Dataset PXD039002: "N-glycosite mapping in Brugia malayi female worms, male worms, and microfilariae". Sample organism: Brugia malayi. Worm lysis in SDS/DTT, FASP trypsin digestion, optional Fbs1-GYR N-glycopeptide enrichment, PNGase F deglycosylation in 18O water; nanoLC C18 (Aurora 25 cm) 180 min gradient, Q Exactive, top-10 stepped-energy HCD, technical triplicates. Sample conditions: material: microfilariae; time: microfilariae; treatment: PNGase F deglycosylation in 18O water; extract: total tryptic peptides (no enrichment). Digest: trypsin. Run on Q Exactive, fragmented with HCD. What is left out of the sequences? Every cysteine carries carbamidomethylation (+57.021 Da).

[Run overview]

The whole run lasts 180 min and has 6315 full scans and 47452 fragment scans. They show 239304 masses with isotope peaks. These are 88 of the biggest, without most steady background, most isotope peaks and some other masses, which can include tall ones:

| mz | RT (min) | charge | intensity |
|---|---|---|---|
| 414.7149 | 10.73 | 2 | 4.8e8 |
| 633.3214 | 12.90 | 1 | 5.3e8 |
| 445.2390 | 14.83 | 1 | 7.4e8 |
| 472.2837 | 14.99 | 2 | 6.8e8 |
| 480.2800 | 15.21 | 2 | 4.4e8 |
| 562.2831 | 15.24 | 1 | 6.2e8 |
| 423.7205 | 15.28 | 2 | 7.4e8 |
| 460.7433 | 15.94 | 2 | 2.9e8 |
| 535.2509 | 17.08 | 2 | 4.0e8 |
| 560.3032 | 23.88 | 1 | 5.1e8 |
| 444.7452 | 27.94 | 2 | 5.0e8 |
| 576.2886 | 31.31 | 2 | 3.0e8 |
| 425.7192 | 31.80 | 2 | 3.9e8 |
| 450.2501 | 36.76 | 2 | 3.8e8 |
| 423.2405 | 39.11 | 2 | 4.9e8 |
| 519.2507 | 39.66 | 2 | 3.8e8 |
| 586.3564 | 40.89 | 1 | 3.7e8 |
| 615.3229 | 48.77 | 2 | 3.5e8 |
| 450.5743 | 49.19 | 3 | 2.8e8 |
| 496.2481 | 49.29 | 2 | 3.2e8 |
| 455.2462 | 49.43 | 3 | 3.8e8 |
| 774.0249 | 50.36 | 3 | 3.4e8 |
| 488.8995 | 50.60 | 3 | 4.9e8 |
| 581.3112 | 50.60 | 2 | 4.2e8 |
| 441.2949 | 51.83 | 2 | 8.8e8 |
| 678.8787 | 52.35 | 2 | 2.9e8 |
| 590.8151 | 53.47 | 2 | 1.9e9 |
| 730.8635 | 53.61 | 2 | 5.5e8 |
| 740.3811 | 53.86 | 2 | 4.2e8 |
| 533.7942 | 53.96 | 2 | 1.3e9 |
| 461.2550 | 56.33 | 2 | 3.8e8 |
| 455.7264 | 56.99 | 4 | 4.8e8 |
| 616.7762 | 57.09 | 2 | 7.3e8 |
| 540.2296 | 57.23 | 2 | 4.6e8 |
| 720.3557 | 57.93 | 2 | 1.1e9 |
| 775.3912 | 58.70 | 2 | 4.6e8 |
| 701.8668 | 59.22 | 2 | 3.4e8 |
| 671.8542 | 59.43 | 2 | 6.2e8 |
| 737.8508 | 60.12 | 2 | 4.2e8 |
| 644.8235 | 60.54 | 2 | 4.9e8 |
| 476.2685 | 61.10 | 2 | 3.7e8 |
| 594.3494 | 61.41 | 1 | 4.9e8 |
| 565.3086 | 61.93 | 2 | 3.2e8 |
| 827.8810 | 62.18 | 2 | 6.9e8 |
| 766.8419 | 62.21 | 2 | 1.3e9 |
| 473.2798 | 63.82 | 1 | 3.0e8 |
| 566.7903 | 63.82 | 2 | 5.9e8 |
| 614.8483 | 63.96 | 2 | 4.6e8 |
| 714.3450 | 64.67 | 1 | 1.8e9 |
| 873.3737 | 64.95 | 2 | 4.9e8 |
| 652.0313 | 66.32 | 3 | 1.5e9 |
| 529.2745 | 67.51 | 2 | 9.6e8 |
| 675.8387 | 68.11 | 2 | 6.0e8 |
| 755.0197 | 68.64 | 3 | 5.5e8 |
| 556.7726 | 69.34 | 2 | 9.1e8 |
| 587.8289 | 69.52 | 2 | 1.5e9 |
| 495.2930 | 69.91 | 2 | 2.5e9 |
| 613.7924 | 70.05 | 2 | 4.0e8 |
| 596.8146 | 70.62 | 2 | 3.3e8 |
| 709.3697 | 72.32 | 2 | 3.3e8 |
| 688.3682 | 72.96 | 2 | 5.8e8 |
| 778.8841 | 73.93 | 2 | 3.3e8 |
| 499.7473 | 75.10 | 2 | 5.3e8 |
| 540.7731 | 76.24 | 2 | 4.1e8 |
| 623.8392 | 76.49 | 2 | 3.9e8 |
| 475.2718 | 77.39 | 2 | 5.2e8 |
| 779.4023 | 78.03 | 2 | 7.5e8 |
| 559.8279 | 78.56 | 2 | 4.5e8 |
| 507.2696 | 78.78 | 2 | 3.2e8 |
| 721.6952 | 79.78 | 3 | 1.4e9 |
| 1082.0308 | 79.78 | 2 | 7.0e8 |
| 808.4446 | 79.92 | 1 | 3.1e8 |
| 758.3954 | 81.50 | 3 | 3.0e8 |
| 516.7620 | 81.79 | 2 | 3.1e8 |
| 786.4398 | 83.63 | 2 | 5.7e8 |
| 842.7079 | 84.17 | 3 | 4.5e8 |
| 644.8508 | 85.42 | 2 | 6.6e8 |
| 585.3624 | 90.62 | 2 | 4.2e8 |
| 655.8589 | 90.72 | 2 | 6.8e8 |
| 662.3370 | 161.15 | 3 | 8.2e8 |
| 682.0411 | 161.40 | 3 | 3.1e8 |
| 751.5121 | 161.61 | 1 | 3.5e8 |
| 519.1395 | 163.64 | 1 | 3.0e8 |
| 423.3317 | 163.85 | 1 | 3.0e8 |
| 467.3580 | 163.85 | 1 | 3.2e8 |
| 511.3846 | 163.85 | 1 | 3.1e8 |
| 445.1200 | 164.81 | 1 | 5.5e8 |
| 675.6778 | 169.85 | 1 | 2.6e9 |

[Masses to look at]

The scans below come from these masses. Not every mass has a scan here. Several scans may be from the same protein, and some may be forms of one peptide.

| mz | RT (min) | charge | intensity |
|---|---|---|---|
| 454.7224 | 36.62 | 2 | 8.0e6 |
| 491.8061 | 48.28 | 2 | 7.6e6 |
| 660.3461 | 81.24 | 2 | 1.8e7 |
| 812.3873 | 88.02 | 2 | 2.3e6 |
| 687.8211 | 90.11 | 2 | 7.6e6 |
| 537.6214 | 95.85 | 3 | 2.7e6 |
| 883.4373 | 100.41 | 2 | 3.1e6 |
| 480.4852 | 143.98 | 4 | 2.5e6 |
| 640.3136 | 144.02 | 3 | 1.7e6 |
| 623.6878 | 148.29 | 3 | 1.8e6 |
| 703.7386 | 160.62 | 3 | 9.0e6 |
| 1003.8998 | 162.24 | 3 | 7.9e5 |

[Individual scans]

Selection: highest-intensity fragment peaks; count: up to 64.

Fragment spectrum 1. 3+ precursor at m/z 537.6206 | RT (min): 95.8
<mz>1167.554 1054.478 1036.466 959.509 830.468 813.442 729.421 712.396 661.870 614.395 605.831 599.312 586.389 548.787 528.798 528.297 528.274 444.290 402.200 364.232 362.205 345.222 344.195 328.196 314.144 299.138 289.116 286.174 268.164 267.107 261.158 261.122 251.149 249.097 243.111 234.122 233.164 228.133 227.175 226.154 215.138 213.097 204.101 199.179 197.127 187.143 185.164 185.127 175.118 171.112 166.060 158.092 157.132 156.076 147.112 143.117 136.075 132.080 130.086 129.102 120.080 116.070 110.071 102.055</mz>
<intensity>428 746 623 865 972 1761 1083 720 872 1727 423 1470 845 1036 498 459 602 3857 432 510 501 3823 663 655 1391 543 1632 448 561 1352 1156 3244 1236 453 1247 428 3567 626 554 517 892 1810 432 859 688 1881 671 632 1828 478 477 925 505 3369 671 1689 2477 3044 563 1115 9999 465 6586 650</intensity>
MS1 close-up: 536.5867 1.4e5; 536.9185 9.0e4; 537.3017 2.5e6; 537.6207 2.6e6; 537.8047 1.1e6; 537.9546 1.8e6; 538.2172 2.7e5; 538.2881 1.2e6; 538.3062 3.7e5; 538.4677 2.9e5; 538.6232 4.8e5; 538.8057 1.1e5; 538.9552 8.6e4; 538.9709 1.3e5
Possible identities: none found

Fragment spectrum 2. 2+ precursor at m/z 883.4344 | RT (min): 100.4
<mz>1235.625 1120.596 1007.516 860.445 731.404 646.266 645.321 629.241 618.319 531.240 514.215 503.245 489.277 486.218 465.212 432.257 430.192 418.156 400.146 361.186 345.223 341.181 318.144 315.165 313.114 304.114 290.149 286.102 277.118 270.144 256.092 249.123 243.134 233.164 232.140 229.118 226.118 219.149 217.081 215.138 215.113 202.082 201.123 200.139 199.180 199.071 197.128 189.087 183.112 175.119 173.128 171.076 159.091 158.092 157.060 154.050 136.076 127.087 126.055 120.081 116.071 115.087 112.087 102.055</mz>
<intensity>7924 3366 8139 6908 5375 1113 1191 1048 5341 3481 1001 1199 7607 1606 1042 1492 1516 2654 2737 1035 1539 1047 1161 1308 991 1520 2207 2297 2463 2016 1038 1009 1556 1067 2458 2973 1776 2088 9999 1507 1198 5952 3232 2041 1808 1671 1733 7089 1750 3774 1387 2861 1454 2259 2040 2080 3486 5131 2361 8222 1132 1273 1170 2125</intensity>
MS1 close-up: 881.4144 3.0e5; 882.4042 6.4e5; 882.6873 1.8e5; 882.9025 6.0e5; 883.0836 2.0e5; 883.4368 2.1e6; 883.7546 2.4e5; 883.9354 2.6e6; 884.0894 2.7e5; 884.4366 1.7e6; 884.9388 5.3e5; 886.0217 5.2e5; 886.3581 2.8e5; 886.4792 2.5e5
Possible identities: {"SESNIDLFEIEGSLGR": "99%"}
Source protein: Uncharacterized protein (Bm8311, A0A4E9FU67)
What each peak is:
102.055: immonium E
112.087: immonium R-NH3
120.081: immonium F
158.092: y1-NH3
173.128: internal SL-CO
175.119: y1
183.112: internal SL-H2O
189.087: a2
199.071: b2-H2O
201.123: internal SL
202.082: internal SN
215.113: y2-NH3
215.138: internal EI-CO
217.081: b2
229.118: internal ID
232.140: y2
243.134: internal EI
249.123: internal FE-CO
277.118: internal FE
286.102: b3-H2O
304.114: b3
315.165: internal SNI
345.223: y3
400.146: b4-H2O
418.156: b4
430.192: internal SNID
432.257: y4
489.277: y5
503.245: a5
514.215: b5-NH3
531.240: b5
618.319: y6
629.241: b6-NH3
646.266: b6
731.404: y7
860.445: y8
1007.516: y9
1120.596: y10
1235.625: y11

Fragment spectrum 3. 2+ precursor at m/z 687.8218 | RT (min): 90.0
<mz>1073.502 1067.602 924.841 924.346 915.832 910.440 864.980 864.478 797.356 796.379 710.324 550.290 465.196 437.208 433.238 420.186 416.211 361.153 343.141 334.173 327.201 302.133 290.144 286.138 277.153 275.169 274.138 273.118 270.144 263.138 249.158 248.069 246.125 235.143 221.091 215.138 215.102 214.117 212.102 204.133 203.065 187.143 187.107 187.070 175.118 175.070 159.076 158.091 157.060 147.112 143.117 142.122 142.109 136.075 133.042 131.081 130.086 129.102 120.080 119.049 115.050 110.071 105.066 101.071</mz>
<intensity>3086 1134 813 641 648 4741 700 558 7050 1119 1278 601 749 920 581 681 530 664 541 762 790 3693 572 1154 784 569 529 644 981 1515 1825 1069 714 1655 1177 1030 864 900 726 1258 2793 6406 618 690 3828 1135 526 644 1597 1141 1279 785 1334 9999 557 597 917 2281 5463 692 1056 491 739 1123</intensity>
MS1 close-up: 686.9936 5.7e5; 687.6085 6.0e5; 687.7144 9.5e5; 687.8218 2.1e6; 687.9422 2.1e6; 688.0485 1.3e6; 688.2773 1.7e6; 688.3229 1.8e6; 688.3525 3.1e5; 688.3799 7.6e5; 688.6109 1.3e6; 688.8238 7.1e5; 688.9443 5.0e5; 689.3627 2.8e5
Possible identities: {"SDVYLSCLFDR": "99%"}
Source protein: Uncharacterized protein (Bm8311, A0A4E9FU67)
What each peak is:
120.080: immonium F
133.042: immonium C(cam)
136.075: immonium Y
158.091: y1-NH3
175.070: a2
175.118: y1
187.107: internal DV-CO
203.065: b2
215.102: internal DV
235.143: internal VY-CO
248.069: internal SC
249.158: internal YL-CO
263.138: internal VY
273.118: y2-NH3
274.138: a3
277.153: internal YL
290.144: y2
302.133: b3
343.141: internal LSC-H2O
361.153: internal LSC
420.186: y3-NH3
437.208: y3
465.196: b4
550.290: y4
710.324: y5
797.356: y6
910.440: y7
1073.502: y8

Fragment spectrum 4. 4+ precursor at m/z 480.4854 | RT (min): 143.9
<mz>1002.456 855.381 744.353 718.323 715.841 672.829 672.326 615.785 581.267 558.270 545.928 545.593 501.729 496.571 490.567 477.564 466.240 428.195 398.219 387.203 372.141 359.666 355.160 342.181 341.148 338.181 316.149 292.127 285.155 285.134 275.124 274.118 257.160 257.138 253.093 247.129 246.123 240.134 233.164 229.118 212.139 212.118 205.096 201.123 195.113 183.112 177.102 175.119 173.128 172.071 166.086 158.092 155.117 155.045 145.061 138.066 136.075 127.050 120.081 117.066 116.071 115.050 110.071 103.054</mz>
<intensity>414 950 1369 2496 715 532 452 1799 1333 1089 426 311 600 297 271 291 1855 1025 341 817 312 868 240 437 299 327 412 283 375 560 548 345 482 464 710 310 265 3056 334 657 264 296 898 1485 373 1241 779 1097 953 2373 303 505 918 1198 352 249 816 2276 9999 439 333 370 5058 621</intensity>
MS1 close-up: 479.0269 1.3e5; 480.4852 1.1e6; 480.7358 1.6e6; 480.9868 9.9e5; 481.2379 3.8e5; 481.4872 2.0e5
Possible identities: {"GNIFGSLDLFHHDQYR": "99%"}
Source protein: Bm6398, isoform c (Bm6398, A0A4E9FJA5)
What each peak is:
110.071: immonium H
117.066: internal GS-CO
120.081: immonium F
127.050: internal GS-H2O
136.075: immonium Y
145.061: internal GS
155.045: b2-NH3
158.092: y1-NH3
172.071: b2
173.128: internal SL-CO
175.119: y1
177.102: internal FG-CO
183.112: internal SL-H2O
201.123: internal SL
205.096: internal FG
229.118: internal LD
247.129: internal HH-CO
253.093: internal HD
257.138: internal FH-CO
257.160: a3
275.124: internal HH
285.134: internal FH
285.155: b3
292.127: internal QY
316.149: internal SLD
338.181: y2
359.666: y5++
398.219: internal LFH
428.195: y6++
466.240: y3
477.564: y11+++
496.571: y12+++
501.729: y7++
545.593: y13+++
545.928: y13+++ isotope
558.270: y8++
581.267: y4
615.785: y9++
672.326: y10++
672.829: y10++ isotope
715.841: y11++
718.323: y5
744.353: y12++
855.381: y6
1002.456: y7

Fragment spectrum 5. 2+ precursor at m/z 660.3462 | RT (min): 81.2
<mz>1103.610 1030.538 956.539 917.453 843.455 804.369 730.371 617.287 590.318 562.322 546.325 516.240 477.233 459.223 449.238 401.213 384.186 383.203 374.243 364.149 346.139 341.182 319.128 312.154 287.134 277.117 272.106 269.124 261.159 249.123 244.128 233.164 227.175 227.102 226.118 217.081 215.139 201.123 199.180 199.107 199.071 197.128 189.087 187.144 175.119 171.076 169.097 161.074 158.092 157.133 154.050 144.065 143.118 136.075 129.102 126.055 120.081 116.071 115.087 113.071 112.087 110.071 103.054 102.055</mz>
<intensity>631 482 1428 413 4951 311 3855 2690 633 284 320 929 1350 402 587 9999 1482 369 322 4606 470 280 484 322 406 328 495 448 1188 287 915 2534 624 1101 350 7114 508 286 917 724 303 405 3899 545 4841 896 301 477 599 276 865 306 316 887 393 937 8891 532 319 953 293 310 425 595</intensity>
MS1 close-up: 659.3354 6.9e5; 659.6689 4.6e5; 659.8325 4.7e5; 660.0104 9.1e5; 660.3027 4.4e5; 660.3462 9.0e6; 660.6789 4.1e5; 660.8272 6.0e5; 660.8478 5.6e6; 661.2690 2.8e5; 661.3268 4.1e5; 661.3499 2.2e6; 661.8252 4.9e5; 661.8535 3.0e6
Possible identities: {"SEFILLTDPER": "99%"}
Source protein: Bm6398, isoform c (Bm6398, A0A4E9FJA5)
What each peak is:
102.055: immonium E
112.087: immonium R-NH3
120.081: immonium F
158.092: y1-NH3
175.119: y1
187.144: internal LT-CO
189.087: a2
197.128: internal LT-H2O
199.071: b2-H2O
199.107: internal PE-CO
199.180: internal IL-CO
215.139: internal LT
217.081: b2
227.102: internal PE
227.175: internal IL
233.164: internal FI-CO
249.123: internal EF-CO
261.159: internal FI
277.117: internal EF
287.134: y2-NH3
346.139: b3-H2O
364.149: b3
374.243: internal FIL
383.203: y3-H2O
384.186: y3-NH3
401.213: y3
449.238: a4
459.223: b4-H2O
477.233: b4
516.240: y4
562.322: a5
590.318: b5
617.287: y5
730.371: y6
843.455: y7
956.539: y8
1103.610: y9

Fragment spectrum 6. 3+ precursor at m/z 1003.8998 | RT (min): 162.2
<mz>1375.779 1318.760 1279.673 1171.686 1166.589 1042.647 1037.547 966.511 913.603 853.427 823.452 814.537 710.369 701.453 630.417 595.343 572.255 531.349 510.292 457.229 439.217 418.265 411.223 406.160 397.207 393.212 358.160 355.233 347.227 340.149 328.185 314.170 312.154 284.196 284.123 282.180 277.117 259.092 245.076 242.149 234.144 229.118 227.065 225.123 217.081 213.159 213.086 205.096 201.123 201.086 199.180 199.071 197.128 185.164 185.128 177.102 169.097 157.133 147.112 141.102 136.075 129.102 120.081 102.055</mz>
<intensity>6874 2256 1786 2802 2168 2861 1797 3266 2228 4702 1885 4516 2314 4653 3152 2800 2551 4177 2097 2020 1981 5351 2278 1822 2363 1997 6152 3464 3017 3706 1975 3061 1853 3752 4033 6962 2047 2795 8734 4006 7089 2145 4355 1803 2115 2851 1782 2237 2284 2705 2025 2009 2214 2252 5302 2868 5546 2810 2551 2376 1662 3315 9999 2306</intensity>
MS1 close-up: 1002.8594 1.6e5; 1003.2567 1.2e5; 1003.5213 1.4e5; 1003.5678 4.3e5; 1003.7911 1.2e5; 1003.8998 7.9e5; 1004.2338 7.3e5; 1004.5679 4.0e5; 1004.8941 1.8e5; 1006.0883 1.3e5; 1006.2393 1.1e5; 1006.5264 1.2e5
Possible identities: {"EDLVDPALLAEILQLGFEEVIAVLAISK as its M+1 isotope": "99%"}
Source protein: peptidyl-tRNA hydrolase (Bm2344, A0A0H5S6D5)
What each peak is:
102.055: a1
120.081: immonium F
129.102: y1-H2O
141.102: internal PA-CO
147.112: y1
157.133: internal AL-CO
169.097: internal PA
177.102: internal GF-CO
185.128: internal AL
185.164: internal LV-CO
201.086: internal AE
201.123: y4-NH3++
205.096: internal GF
213.086: internal DP
213.159: internal LV
217.081: a2
227.065: b2-H2O
229.118: internal DL
234.144: y2
242.149: internal LQ
245.076: b2
259.092: internal EE
277.117: internal FE
282.180: internal PAL
284.123: internal DPA
284.196: internal VIA
312.154: internal VDP
314.170: internal LAE
328.185: internal DLV
340.149: b3-H2O
347.227: y3
355.233: internal ILQ
358.160: b3
397.207: internal DPAL
406.160: internal FEE
418.265: y4
439.217: b4-H2O
457.229: b4
531.349: y5
572.255: b5
595.343: internal PALLAE
630.417: y6
701.453: y7
814.537: y8
853.427: b8
913.603: y9
966.511: b9
1037.547: b10
1042.647: y10
1166.589: b11
1171.686: y11
1279.673: b12
1318.760: y12
1375.779: y13

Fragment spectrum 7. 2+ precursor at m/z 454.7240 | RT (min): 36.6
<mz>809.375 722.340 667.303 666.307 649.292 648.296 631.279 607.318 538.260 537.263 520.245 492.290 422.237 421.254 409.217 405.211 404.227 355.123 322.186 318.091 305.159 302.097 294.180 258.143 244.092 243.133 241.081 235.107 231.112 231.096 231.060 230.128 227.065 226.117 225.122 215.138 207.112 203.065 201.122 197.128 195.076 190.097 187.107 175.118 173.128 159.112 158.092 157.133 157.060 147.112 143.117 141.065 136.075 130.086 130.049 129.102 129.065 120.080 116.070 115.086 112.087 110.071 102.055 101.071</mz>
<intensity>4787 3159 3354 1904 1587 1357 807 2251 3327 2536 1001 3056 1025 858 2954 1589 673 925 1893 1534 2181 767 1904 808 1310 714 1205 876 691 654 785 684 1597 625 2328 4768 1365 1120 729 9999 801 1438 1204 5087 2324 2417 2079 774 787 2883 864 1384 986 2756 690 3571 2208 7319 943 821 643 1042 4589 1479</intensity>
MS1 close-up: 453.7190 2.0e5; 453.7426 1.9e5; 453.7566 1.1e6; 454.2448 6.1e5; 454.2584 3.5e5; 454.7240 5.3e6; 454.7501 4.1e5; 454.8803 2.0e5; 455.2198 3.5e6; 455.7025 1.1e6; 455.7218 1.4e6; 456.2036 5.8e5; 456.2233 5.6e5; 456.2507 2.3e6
Possible identities: {"VSDDAVFR": "90%"}
Source protein: Bm6398, isoform c (Bm6398, A0A4E9FJA5)
What each peak is:
112.087: immonium R-NH3
120.080: immonium F
158.092: y1-NH3
159.112: a2
175.118: y1
187.107: b2
302.097: internal DDA
305.159: y2-NH3
318.091: internal SDD
322.186: y2
404.227: y3-NH3
421.254: y3
492.290: y4
607.318: y5
722.340: y6
809.375: y7

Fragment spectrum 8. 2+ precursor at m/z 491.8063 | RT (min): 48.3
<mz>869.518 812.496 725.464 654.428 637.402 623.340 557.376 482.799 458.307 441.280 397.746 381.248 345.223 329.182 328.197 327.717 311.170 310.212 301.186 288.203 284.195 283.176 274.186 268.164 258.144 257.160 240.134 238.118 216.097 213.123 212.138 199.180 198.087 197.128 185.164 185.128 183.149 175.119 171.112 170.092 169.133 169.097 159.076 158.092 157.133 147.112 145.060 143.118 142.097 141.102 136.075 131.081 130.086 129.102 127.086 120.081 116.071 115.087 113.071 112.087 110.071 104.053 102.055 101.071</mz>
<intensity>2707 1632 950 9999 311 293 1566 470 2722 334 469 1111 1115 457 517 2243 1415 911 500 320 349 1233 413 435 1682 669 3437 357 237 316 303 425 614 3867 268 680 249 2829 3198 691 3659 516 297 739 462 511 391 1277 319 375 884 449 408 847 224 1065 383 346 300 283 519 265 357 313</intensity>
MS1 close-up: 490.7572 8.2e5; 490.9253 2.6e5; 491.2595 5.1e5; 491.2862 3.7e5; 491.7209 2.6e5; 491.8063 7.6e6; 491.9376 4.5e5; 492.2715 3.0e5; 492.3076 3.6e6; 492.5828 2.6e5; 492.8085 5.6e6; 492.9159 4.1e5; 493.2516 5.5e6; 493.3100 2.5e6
Possible identities: {"LGSAPVIAVR": "99%"}
Source protein: Bm6398, isoform c (Bm6398, A0A4E9FJA5)
What each peak is:
112.087: immonium R-NH3
131.081: internal SA-CO
141.102: internal AP-CO
143.118: a2
145.060: internal GS
157.133: internal IA-CO
158.092: y1-NH3
159.076: internal SA
169.097: internal AP
169.133: internal PV-CO
171.112: b2
175.119: y1
185.128: internal IA
197.128: internal PV
198.087: internal GSA-H2O
216.097: internal GSA
240.134: b3-H2O
257.160: y2-NH3
258.144: b3
268.164: internal APV
274.186: y2
284.195: internal VIA
301.186: a4
310.212: internal PVI
311.170: b4-H2O
327.717: y6++
328.197: y3-NH3
329.182: b4
345.223: y3
381.248: internal APVI
397.746: y8-H2O++
441.280: y4-NH3
458.307: y4
482.799: prec-H2O++
557.376: y5
637.402: y6-NH3
654.428: y6
725.464: y7
812.496: y8
869.518: y9

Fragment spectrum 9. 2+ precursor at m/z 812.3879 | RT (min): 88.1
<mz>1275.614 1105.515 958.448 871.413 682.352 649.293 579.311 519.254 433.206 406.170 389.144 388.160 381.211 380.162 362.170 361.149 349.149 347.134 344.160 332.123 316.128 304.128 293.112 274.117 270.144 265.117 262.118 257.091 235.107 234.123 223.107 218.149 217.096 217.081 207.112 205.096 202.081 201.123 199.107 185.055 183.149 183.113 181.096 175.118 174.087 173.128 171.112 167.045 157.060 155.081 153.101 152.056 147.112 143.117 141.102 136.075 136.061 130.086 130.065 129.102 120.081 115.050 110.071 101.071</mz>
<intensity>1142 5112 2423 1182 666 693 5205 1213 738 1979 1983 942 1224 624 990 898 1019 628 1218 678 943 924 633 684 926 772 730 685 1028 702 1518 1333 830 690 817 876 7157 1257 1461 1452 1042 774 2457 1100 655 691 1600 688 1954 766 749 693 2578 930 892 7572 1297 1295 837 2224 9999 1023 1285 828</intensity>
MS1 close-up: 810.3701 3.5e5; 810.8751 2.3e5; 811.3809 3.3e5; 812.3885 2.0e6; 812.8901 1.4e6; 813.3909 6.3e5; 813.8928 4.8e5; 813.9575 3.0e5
Possible identities: {"SNFGIFSYEPTYAK": "99%"}
Source protein: Uncharacterized protein (Bm8311, A0A4E9FU67)
What each peak is:
120.081: immonium F
129.102: y1-H2O
130.086: y1-NH3
136.075: immonium Y
143.117: internal GI-CO
147.112: y1
171.112: internal GI
174.087: a2
181.096: internal PT-H2O
185.055: b2-NH3
199.107: internal PT
201.123: y2-NH3
202.081: b2
205.096: internal FG
207.112: internal FS-CO
217.096: internal FS-H2O
218.149: y2
234.123: internal NF-CO
235.107: internal FS
262.118: internal NF
265.117: internal TY
293.112: internal YE
332.123: b3-NH3
344.160: internal PTY-H2O
349.149: b3
362.170: internal PTY
381.211: y3
388.160: b4-H2O
389.144: b4-NH3
406.170: b4
433.206: internal PTYA
519.254: b5
579.311: y5
649.293: b6-NH3
871.413: y7
958.448: y8
1105.515: y9
1275.614: y11

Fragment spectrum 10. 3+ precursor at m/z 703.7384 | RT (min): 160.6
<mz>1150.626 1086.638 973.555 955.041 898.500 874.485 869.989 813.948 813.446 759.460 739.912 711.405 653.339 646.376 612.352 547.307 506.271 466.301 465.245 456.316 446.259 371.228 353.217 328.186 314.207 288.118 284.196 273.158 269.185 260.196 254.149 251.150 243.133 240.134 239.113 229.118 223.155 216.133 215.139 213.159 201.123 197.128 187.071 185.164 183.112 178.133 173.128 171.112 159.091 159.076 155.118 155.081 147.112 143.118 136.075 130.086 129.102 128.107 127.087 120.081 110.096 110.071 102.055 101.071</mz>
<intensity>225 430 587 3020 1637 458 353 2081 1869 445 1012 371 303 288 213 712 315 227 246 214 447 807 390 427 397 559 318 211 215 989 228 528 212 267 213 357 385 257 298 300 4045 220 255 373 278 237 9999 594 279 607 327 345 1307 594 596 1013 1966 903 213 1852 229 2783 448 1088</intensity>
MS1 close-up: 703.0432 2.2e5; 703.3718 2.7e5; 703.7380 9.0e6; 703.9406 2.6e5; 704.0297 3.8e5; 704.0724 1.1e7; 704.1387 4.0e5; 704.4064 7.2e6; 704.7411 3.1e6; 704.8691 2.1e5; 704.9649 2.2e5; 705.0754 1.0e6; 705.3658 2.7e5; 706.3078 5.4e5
Possible identities: {"TVLGIFGPTHLVDLVTGELK": "99%"}
Source protein: peptidyl-tRNA hydrolase (Bm2344, A0A0H5S6D5)
What each peak is:
102.055: immonium E
110.071: immonium H
120.081: immonium F
127.087: internal GP-CO
129.102: y1-H2O
130.086: y1-NH3
143.118: internal LG-CO
147.112: y1
155.081: internal GP
159.076: internal TG
171.112: internal LG
173.128: a2
183.112: b2-H2O
185.164: internal VL-CO
187.071: internal GE
201.123: b2
213.159: internal VL
215.139: internal EL-CO
223.155: internal HL-CO
229.118: internal DL
239.113: internal TH
243.133: internal EL
251.150: internal HL
260.196: y2
284.196: internal LGI
288.118: internal TGE
314.207: b3
328.186: internal LVD
353.217: b4-H2O
371.228: b4
446.259: y4
465.245: internal HLVD
466.301: b5-H2O
547.307: y5
612.352: y11++
646.376: y6
711.405: y13++
739.912: y14++
759.460: y7
813.446: y15++
813.948: y15++ isotope
869.989: y16++
874.485: y8
898.500: y17++
955.041: y18++
973.555: y9
1086.638: y10

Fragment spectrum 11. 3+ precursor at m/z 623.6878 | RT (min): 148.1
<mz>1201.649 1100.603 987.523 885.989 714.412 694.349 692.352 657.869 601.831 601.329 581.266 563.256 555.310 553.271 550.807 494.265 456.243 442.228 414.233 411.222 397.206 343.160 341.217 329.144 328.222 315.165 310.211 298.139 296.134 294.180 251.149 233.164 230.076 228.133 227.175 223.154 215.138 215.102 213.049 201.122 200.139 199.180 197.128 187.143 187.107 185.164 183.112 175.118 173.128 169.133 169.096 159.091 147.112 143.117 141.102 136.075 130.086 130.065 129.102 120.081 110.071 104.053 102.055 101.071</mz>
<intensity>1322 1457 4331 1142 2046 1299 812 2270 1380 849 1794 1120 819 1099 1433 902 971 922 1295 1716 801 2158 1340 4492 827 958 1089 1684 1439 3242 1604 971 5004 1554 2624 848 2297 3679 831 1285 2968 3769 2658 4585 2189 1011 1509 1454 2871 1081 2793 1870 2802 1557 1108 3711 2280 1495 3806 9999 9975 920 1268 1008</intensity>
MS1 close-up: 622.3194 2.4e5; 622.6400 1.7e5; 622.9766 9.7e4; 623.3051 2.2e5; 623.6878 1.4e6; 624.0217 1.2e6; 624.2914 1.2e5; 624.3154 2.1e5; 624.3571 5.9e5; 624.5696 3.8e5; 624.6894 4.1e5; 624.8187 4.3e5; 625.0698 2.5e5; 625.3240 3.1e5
Possible identities: {"VDNLLLTLGDGTHLIFK": "99%"}
Source protein: Bm8743 (Bm8743, A0A0J9XMU8)
What each peak is:
110.071: immonium H
120.081: immonium F
129.102: y1-H2O
130.086: y1-NH3
147.112: y1
187.107: a2
187.143: internal LT-CO
197.128: internal LT-H2O
199.180: internal LL-CO
200.139: internal NL-CO
215.102: b2
215.138: internal LT
223.154: internal HL-CO
227.175: internal LL
228.133: internal NL
230.076: internal DN
251.149: internal HL
294.180: y2
296.134: internal GTH
310.211: internal LLT-H2O
328.222: internal LLT
329.144: b3
341.217: internal NLL
343.160: internal DNL
414.233: a4
442.228: b4
456.243: internal DNLL
494.265: y9++
550.807: y10++
555.310: b5
601.329: y11++
657.869: y12++
714.412: y13++
987.523: y9
1100.603: y10
1201.649: y11

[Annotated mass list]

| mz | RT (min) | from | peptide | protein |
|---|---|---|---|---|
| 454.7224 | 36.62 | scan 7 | VSDDAVFR | Bm6398, isoform c (A0A4E9FJA5) |
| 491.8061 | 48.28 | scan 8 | LGSAPVIAVR | Bm6398, isoform c (A0A4E9FJA5) |
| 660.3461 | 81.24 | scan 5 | SEFILLTDPER | Bm6398, isoform c (A0A4E9FJA5) |
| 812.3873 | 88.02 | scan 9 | SNFGIFSYEPTYAK | Uncharacterized protein (A0A4E9FU67) |
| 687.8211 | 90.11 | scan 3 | SDVYLSCLFDR | Uncharacterized protein (A0A4E9FU67) |
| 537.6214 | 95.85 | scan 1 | unknown | - |
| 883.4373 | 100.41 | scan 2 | SESNIDLFEIEGSLGR | Uncharacterized protein (A0A4E9FU67) |
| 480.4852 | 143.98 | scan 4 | GNIFGSLDLFHHDQYR | Bm6398, isoform c (A0A4E9FJA5) |
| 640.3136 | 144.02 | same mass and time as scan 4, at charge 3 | GNIFGSLDLFHHDQYR | Bm6398, isoform c (A0A4E9FJA5) |
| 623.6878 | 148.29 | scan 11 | VDNLLLTLGDGTHLIFK | Bm8743 (A0A0J9XMU8) |
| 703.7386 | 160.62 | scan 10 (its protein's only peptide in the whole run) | TVLGIFGPTHLVDLVTGELK | peptidyl-tRNA hydrolase (A0A0H5S6D5) (rests on one peptide) |
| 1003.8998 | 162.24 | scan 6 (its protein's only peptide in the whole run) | EDLVDPALLAEILQLGFEEVIAVLAISK as its M+1 isotope | peptidyl-tRNA hydrolase (A0A0H5S6D5) (rests on one peptide) |

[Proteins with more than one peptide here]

- Scans 2, 3 and 9: 3 peptides of Uncharacterized protein (Bm8311, A0A4E9FU67). These scans cover residues 66-81, 117-127 and 217-230 of its 349 residues.
- Scans 4, 5, 7 and 8: 4 peptides of Bm6398, isoform c (Bm6398, A0A4E9FJA5). These scans cover residues 544-570, 632-641 and 831-838 of its 840 residues.
- Scans 6 and 10: 2 peptides of peptidyl-tRNA hydrolase (Bm2344, A0A0H5S6D5). These scans cover residues 150-177 and 316-335 of its 337 residues.